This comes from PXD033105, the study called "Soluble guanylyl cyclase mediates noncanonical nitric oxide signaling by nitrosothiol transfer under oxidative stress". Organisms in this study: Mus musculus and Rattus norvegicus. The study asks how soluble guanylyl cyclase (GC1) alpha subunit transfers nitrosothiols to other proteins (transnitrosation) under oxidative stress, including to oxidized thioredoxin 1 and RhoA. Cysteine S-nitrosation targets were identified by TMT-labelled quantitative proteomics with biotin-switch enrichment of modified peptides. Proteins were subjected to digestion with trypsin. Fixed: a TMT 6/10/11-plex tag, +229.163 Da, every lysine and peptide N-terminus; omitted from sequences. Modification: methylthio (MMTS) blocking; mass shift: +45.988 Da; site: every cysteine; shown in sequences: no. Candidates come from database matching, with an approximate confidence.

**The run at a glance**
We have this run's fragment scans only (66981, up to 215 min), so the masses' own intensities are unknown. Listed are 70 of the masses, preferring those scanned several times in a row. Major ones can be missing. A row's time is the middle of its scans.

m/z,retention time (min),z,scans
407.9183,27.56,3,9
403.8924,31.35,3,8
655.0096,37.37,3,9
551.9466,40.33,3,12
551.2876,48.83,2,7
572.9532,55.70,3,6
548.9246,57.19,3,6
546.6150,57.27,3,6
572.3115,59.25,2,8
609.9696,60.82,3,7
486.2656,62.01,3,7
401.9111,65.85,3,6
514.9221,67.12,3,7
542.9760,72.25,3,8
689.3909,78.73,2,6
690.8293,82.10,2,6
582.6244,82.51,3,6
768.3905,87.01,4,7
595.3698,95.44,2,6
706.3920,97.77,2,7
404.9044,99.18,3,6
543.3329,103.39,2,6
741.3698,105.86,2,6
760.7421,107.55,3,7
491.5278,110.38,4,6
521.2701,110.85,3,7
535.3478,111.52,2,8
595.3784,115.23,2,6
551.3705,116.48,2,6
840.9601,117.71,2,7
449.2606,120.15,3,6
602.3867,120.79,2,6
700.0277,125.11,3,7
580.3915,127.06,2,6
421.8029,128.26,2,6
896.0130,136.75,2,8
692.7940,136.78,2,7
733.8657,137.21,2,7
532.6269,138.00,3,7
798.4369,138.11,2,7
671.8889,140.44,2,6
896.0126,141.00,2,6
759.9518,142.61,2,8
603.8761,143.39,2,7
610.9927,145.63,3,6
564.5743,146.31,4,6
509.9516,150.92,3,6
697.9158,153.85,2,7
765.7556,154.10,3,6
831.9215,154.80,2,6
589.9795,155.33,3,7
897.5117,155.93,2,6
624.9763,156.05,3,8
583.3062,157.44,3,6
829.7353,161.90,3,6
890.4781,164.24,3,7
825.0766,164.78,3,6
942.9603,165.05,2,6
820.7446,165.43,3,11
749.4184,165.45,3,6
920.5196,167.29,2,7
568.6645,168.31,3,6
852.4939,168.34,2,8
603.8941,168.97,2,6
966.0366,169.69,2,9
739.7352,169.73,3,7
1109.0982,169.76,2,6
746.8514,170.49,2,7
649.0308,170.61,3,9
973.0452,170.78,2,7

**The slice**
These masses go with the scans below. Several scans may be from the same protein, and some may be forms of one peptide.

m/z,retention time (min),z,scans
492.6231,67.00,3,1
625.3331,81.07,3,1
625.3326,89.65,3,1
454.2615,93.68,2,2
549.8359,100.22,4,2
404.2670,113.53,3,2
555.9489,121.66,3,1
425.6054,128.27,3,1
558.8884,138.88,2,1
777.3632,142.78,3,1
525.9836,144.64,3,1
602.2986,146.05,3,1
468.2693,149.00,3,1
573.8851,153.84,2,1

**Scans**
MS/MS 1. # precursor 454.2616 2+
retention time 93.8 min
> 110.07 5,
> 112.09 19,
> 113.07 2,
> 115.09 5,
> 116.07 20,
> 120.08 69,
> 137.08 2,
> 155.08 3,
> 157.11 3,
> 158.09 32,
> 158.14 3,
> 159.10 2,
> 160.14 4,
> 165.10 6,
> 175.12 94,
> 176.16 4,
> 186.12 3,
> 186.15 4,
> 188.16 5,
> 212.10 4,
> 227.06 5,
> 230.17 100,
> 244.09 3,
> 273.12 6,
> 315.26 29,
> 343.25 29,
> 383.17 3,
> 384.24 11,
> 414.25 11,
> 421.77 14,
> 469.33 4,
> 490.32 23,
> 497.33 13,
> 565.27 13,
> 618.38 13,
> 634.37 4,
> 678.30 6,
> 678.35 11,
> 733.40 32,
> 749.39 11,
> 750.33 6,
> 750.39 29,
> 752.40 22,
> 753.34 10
Marked peaks: no ion series assigned
Suggested sequence: not identified

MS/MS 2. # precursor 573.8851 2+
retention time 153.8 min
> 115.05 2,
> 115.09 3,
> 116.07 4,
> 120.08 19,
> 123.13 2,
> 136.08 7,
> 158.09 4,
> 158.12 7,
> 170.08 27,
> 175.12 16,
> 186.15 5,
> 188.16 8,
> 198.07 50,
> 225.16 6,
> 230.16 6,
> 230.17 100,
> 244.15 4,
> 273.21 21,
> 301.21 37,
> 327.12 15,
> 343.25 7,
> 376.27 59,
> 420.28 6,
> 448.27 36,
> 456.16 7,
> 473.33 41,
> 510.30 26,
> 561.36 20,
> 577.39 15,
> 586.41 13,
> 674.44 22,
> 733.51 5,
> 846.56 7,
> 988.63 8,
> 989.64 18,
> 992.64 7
Marked peaks: no ion series assigned
Suggested sequence: unidentified

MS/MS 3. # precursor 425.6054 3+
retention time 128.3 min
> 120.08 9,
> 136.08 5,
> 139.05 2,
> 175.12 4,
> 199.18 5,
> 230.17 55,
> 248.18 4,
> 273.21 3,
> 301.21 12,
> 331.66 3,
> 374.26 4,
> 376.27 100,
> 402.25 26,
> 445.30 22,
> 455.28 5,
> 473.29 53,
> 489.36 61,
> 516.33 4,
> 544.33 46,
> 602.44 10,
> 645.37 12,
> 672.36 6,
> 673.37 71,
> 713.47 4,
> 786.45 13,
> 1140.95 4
Marked peaks: {"y(1)": 376.27, "y(2)": 489.36, "y(3)": 602.44, "b(1)": 301.21, "b(2)": 402.25, "b(3)": 473.29, "b(4)": 544.33, "b(5)": 673.37, "b(6)": 786.45, "y(4)-18": 713.47, "b(3)-18": 455.28, "a(1)": 273.21, "a(2)": 374.26, "a(3)": 445.30, "a(4)": 516.33, "a(5)": 645.37, "whole tag": 230.17}
Suggested sequence: ATAAELLK (almost certain, 99%)
Protein: Serine/threonine-protein kinase PAK 4 (Pak4, Q8BTW9, Mus musculus)

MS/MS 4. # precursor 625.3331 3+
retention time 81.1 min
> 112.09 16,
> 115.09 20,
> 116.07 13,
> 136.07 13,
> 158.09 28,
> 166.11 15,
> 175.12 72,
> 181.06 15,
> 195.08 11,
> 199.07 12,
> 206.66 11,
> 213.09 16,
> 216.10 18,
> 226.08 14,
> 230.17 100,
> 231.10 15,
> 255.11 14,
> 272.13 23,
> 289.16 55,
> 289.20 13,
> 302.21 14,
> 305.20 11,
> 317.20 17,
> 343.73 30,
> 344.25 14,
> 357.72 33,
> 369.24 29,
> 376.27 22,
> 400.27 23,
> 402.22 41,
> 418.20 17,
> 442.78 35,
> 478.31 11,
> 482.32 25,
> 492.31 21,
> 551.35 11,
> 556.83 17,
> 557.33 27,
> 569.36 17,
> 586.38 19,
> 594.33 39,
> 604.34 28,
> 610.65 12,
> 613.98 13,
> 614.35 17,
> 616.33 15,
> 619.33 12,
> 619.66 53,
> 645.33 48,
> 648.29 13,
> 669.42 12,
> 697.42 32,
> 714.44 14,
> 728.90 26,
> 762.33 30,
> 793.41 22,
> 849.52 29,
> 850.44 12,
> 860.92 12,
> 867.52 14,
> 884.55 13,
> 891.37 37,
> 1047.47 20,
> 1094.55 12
Marked peaks: {"y(1)": 175.12, "y(2)": 289.16, "y(3)": 418.20, "y(5)": 648.29, "y(6)": 762.33, "y(7)": 891.37, "y(9)": 1047.47, "b(3)": 586.38, "b(4)": 714.44, "b(4)^2": 357.72, "b(6)": 884.55, "b(6)^2": 442.78, "b(7)^2": 492.31, "b(8)^2": 556.83, "b(11)^2": 728.90, "b(12)^2": 793.41, "b(13)^2": 850.44, "y(1)-17": 158.09, "y(2)-17": 272.13, "b(2)-17": 482.32, "b(3)-17": 569.36, "b(4)-17": 697.42, "b(6)-17": 867.52, "precursor-18^3": 619.33, "precursor-17^3": 619.66, "TE-18 internal": 213.09, "SQ internal": 216.10, "TE internal": 231.10, "immonium R-17": 112.09, "whole tag": 230.17}
Suggested sequence: RLSQIGVENTEENR (almost certain, 99%)
Protein: Fructose-bisphosphate aldolase C (Aldoc, P09117, Rattus norvegicus)

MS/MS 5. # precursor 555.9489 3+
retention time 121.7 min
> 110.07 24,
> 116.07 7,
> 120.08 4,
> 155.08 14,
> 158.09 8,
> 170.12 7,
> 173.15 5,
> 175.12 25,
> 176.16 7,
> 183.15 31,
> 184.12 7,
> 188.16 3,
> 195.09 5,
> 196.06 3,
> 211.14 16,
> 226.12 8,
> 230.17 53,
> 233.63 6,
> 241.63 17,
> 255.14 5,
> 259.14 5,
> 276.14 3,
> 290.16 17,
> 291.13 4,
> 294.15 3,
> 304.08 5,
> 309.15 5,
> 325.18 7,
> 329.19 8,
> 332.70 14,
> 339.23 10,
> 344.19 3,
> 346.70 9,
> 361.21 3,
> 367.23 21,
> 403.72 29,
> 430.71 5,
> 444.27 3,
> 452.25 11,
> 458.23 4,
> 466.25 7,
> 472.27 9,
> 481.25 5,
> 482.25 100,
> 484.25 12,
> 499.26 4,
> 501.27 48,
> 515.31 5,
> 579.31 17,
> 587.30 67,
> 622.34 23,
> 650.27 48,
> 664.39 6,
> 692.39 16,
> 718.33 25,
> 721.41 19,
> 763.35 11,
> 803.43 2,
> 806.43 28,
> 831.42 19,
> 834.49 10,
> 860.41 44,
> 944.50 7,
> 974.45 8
Marked peaks: {"y(1)": 175.12, "y(5)": 501.27, "y(6)": 650.27, "y(7)": 763.35, "y(8)": 860.41, "y(8)^2": 430.71, "y(9)": 974.45, "b(1)": 367.23, "b(1)^2": 184.12, "b(2)": 482.25, "b(2)^2": 241.63, "b(3)": 579.31, "b(3)^2": 290.16, "b(4)": 692.39, "b(4)^2": 346.70, "b(5)": 806.43, "b(5)^2": 403.72, "b(6)^2": 452.25, "y(1)-17": 158.09, "y(2)-17": 259.14, "y(3)-18": 329.19, "y(5)-17": 484.25, "a(1)": 339.23, "a(4)": 664.39, "PG internal": 155.08, "PL-28 internal": 183.15, "PL internal": 211.14, "PGA internal": 226.12, "CPG internal": 304.08, "PLN internal": 325.18, "immonium H": 110.07, "whole tag": 230.17}
Suggested sequence: HDPLNPLCPGATR (almost certain, 99%)
Protein: Galactose-1-phosphate uridylyltransferase (Galt, P43424, Rattus norvegicus)

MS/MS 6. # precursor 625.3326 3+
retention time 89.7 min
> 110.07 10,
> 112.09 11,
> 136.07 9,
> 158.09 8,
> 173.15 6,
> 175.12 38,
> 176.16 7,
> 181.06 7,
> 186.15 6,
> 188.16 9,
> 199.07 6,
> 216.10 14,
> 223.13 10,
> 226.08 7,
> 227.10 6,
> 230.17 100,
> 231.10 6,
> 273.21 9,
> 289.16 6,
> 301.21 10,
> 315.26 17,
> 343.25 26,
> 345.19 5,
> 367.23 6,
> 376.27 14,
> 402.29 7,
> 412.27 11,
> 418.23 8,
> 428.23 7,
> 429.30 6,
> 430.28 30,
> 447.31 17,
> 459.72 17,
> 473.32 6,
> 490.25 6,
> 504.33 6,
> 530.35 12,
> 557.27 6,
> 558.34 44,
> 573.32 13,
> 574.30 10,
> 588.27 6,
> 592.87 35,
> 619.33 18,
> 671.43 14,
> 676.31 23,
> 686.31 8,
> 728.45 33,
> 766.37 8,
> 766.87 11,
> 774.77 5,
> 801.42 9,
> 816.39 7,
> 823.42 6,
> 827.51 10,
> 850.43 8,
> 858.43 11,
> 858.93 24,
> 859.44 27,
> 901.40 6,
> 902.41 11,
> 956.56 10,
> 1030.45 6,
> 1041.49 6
Marked peaks: {"y(1)": 175.12, "y(3)^2": 223.13, "y(4)": 574.30, "y(7)^2": 459.72, "y(13)^2": 766.37, "b(1)": 343.25, "b(2)": 430.28, "b(3)": 558.34, "b(4)": 671.43, "b(5)": 728.45, "b(6)": 827.51, "b(7)": 956.56, "b(13)^2": 850.43, "y(1)-17": 158.09, "y(3)-17": 428.23, "y(4)-17": 557.27, "y(5)-17": 686.31, "y(7)-17": 901.40, "y(8)-17": 1030.45, "b(2)-18": 412.27, "a(1)": 315.26, "a(2)": 402.29, "a(3)": 530.35, "precursor-18^3": 619.33, "SQ internal": 216.10, "TE internal": 231.10, "immonium R-17": 112.09, "whole tag": 230.17, "y(13)^2+i": 766.87}
Suggested sequence: LSQIGVENTEENRR (almost certain, 99%)
Protein: Fructose-bisphosphate aldolase C (Aldoc, P09117, Rattus norvegicus)

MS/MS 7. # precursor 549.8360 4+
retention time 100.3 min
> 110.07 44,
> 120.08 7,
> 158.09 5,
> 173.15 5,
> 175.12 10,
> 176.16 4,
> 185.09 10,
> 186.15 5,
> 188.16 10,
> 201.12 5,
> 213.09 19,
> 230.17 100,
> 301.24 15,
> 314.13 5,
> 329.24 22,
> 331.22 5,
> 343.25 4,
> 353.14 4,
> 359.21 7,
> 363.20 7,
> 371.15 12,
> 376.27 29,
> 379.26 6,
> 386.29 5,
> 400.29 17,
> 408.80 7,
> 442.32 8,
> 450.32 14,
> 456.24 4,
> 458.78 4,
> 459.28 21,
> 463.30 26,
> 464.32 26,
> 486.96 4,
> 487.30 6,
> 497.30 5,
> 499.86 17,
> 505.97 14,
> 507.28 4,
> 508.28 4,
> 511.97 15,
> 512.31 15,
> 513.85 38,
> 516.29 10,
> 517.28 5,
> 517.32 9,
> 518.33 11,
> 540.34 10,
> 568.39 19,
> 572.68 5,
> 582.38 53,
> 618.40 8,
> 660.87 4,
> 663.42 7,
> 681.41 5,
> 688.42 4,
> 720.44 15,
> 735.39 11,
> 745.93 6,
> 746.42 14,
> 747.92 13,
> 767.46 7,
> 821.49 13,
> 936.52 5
Marked peaks: {"y(1)": 376.27, "y(2)": 463.30, "y(4)": 663.42, "y(5)": 720.44, "y(6)": 821.49, "y(7)": 936.52, "y(8)^2": 517.28, "b(1)": 329.24, "b(2)": 442.32, "b(3)^2": 400.29, "b(4)^2": 464.32, "b(5)^2": 513.85, "b(6)^2": 582.38, "b(8)^2": 688.42, "b(8)^3": 459.28, "b(10)^2": 767.46, "b(10)^3": 511.97, "y(8)-18^2": 508.28, "a(1)": 301.24, "PD-28 internal": 185.09, "IS internal": 201.12, "PD internal": 213.09, "PDT internal": 314.13, "PDTG internal": 371.15, "immonium H": 110.07, "whole tag": 230.17, "b(10)^3+i": 512.31}
Suggested sequence: VLKQVHPDTGISSK (almost certain, 99%)
Protein: Histone H2B type 1 (Q00715, Rattus norvegicus) (or a close relative)

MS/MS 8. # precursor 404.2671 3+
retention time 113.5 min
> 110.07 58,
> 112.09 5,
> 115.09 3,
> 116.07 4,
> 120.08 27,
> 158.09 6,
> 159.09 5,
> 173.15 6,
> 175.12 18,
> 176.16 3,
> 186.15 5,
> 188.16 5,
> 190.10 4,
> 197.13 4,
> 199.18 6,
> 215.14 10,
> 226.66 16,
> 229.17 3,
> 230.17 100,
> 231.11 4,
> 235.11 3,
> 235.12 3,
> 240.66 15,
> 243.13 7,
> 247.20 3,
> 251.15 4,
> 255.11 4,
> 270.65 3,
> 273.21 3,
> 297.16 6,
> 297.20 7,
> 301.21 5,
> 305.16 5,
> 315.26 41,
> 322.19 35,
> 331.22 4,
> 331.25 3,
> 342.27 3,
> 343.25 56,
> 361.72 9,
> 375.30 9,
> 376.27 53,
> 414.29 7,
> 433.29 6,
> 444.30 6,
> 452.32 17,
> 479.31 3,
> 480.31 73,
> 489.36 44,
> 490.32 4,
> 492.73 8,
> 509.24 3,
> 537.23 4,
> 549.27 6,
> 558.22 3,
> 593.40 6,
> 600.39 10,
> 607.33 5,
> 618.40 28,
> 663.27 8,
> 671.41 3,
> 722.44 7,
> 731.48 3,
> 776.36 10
Marked peaks: no ion series assigned
Suggested sequence: unassigned

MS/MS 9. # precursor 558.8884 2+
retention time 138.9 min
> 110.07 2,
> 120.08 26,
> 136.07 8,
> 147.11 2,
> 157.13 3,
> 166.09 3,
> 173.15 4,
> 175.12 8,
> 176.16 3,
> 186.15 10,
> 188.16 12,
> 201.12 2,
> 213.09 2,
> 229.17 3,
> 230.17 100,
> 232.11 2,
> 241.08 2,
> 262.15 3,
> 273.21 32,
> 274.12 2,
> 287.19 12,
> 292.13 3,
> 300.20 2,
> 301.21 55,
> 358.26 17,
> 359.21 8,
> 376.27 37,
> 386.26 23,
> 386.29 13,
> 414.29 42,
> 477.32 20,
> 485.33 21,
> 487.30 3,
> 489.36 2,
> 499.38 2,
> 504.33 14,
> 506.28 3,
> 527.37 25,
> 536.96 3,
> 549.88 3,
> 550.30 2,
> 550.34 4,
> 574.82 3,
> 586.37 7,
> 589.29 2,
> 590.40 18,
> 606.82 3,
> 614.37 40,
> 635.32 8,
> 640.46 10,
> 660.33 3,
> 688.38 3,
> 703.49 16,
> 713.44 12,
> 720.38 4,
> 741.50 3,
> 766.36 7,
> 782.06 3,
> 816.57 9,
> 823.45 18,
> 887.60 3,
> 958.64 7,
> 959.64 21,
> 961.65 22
Marked peaks: no ion series assigned
Suggested sequence: unassigned

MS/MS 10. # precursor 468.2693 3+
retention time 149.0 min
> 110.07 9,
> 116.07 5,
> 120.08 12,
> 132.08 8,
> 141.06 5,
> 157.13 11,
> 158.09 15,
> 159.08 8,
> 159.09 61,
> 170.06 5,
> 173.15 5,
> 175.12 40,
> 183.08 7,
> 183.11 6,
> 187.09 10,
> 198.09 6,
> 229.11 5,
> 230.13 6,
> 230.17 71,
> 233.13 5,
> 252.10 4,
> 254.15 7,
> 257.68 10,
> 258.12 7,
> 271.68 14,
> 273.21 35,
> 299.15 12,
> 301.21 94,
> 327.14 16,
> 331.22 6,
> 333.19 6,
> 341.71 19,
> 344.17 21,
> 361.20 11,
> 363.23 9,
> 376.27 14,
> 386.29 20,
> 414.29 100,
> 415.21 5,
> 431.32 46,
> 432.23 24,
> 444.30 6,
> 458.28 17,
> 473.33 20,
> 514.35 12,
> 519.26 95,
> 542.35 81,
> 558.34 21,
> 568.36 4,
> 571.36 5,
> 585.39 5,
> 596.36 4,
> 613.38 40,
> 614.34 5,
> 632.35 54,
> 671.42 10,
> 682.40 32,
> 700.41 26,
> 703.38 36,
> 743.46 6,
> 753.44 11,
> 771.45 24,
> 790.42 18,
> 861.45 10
Marked peaks: {"y(1)": 175.12, "y(2)": 361.20, "y(3)": 432.23, "y(4)": 519.26, "y(5)": 632.35, "y(6)": 703.38, "y(7)": 790.42, "y(8)": 861.45, "b(1)": 301.21, "b(2)": 414.29, "b(3)": 542.35, "b(4)": 613.38, "b(5)": 700.41, "b(6)": 771.45, "y(1)-17": 158.09, "y(2)-17": 344.17, "y(3)-17": 415.21, "y(5)-18": 614.34, "b(4)-17": 596.36, "b(5)-18": 682.40, "b(6)-18": 753.44, "a(1)": 273.21, "a(2)": 386.29, "a(3)": 514.35, "a(4)": 585.39, "a(6)": 743.46, "AS-18 internal": 141.06, "AS internal": 159.08, "AW-28 internal": 230.13, "AW internal": 258.12, "immonium W": 159.09, "whole tag": 230.17}
Suggested sequence: ALQASALSAWR (almost certain, 99%)
Protein: Fructose-bisphosphate aldolase C (Aldoc, P09117, Rattus norvegicus)

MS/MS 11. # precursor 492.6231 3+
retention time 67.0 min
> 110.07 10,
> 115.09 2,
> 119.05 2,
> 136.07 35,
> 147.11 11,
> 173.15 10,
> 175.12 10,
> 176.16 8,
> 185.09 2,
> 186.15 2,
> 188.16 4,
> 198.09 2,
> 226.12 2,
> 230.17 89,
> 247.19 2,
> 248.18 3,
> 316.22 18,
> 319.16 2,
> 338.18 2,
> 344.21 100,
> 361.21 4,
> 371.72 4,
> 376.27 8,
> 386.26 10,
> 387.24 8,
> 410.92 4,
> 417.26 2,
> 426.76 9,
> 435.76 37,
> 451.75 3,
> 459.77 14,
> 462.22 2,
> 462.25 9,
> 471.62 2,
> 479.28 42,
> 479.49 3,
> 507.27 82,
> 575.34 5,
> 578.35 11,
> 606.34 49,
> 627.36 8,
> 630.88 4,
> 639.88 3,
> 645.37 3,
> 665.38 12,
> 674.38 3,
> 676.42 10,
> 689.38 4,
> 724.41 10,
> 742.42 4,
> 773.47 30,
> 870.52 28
Marked peaks: no ion series assigned
Suggested sequence: no reliable match

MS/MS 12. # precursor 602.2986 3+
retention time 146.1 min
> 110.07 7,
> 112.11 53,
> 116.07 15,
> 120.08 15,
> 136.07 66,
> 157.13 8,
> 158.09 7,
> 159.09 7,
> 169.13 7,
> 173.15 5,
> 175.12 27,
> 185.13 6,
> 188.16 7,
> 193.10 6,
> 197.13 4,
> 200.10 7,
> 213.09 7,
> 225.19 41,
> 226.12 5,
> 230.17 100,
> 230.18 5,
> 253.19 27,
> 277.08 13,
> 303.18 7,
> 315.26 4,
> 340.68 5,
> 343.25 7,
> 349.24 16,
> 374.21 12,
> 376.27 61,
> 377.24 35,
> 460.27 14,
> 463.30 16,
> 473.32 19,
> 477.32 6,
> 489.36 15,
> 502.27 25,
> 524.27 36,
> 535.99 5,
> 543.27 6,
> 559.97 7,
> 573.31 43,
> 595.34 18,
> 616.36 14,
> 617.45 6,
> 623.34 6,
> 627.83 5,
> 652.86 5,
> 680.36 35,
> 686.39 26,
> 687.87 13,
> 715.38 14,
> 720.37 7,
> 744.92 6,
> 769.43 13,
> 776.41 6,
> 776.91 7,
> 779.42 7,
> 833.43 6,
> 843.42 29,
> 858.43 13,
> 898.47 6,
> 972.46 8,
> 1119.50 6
Marked peaks: {"y(1)": 175.12, "y(2)": 303.18, "y(3)": 374.21, "y(4)": 502.27, "y(5)": 573.31, "y(6)": 686.39, "y(7)": 833.43, "b(1)": 377.24, "b(2)": 524.27, "b(3)": 623.34, "b(4)": 680.36, "b(5)": 843.42, "b(6)": 972.46, "b(7)": 1119.50, "y(1)-17": 158.09, "y(7)-64": 769.43, "y(8)-64": 898.47, "b(2)-64": 460.27, "b(4)-64": 616.36, "b(5)-64": 779.42, "a(1)": 349.24, "a(3)": 595.34, "LA-28 internal": 157.13, "LA internal": 185.13, "AQ internal": 200.10, "EM[Oxidation] internal": 277.08, "immonium F": 120.08, "immonium Y": 136.07, "whole tag": 230.17}
Suggested sequence: FM[Oxidation]VGYEM[Oxidation]LAQAQR (almost certain, 99%)
Protein: Galactose-1-phosphate uridylyltransferase (Galt, P43424, Rattus norvegicus)

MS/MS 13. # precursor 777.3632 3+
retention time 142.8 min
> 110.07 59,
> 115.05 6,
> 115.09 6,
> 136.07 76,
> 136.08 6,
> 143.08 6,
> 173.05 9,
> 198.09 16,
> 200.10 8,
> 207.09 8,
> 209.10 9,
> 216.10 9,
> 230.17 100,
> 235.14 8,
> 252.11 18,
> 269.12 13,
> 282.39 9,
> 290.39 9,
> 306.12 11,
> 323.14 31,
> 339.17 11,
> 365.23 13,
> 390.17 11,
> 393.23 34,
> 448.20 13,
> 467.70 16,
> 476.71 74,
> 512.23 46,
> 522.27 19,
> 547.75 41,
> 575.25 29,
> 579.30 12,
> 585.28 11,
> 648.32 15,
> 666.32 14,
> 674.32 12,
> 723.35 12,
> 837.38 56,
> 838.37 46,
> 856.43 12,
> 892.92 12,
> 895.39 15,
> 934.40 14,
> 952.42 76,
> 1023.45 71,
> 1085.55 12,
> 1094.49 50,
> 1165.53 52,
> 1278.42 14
Marked peaks: {"y(3)": 390.17, "y(5)": 575.25, "y(6)": 674.32, "y(7)": 837.38, "b(1)": 393.23, "b(2)": 522.27, "b(3)": 579.30, "b(4)": 666.32, "b(5)": 723.35, "b(6)": 838.37, "b(7)": 895.39, "b(8)": 952.42, "b(9)": 1023.45, "b(10)": 1094.49, "b(11)": 1165.53, "b(4)-18": 648.32, "b(8)-18": 934.40, "a(1)": 365.23, "GG internal": 115.05, "AA-28 internal": 115.09, "AA internal": 143.08, "GD internal": 173.05, "QS-18 internal": 198.09, "AQ internal": 200.10, "HA internal": 209.10, "QS internal": 216.10, "NH internal": 252.11, "ANH internal": 323.14, "immonium H": 110.07, "immonium Y": 136.07, "whole tag": 230.17}
Suggested sequence: YEGSGDGGAAAQSLYVANHAY (almost certain, 99%)
Protein: Fructose-bisphosphate aldolase C (Aldoc, P09117, Rattus norvegicus)

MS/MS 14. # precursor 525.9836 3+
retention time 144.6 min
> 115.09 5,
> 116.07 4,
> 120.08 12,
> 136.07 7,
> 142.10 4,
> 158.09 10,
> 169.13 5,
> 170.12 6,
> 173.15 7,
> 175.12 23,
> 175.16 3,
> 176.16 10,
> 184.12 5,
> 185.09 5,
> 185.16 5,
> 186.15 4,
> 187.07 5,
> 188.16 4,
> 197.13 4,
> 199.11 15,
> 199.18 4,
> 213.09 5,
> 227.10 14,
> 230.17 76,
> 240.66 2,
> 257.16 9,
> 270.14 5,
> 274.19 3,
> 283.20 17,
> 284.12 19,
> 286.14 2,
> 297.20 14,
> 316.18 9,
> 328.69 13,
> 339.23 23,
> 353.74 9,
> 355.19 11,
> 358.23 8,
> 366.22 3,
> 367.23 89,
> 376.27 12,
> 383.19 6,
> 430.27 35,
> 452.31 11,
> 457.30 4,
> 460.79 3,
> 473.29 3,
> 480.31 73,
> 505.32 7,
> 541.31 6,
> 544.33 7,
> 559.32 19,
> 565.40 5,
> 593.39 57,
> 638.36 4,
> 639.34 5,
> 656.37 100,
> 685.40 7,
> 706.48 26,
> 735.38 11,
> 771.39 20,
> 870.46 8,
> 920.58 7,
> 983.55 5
Marked peaks: {"y(1)": 175.12, "y(2)": 274.19, "y(4)": 430.27, "y(5)": 559.32, "y(6)": 656.37, "y(6)^2": 328.69, "y(7)": 771.39, "y(8)": 870.46, "y(9)": 983.55, "b(1)": 367.23, "b(1)^2": 184.12, "b(2)": 480.31, "b(2)^2": 240.66, "b(3)": 593.39, "b(3)^2": 297.20, "b(4)": 706.48, "b(4)^2": 353.74, "b(6)": 920.58, "b(6)^2": 460.79, "y(1)-17": 158.09, "y(2)-17": 257.16, "y(5)-18": 541.31, "y(6)-18": 638.36, "y(6)-17": 639.34, "a(1)": 339.23, "a(2)": 452.31, "a(3)": 565.40, "DP-28 internal": 185.09, "EG internal": 187.07, "PE-28 internal": 199.11, "DP internal": 213.09, "PE internal": 227.10, "PEG internal": 284.12, "EGV internal": 286.14, "PEGV internal": 383.19, "whole tag": 230.17}
Suggested sequence: HLLLVDPEGVVR (almost certain, 99%)
Protein: SHC-transforming protein 1 (Shc1, Q5M824, Rattus norvegicus) (or a close relative)

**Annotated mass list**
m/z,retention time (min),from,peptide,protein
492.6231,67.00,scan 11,no label,-
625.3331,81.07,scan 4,RLSQIGVENTEENR,Aldoc
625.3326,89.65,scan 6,LSQIGVENTEENRR,Aldoc
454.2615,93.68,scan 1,no label,-
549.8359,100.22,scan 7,VLKQVHPDTGISSK,Histone H2B type 1 (Q00715) (or a close relative)
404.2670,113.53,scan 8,no label,-
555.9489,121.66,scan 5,HDPLNPLCPGATR,Galt
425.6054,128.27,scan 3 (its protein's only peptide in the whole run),ATAAELLK,Pak4 (rests on one peptide)
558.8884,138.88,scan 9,no label,-
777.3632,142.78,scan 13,YEGSGDGGAAAQSLYVANHAY,Aldoc
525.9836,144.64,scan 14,HLLLVDPEGVVR,Shc1 (or a close relative)
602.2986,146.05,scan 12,FM[Oxidation]VGYEM[Oxidation]LAQAQR,Galt
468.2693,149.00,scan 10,ALQASALSAWR,Aldoc
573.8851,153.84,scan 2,no label,-

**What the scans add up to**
- Scans 4, 6, 10 and 13: 4 peptides of Fructose-bisphosphate aldolase C (Aldoc, P09117, Rattus norvegicus). These scans cover residues 43-57, 305-315 and 343-363 of its 363 residues.
- Scans 5 and 12: 2 peptides of Galactose-1-phosphate uridylyltransferase (Galt, P43424, Rattus norvegicus). These scans cover residues 68-80 and 335-347 of its 379 residues.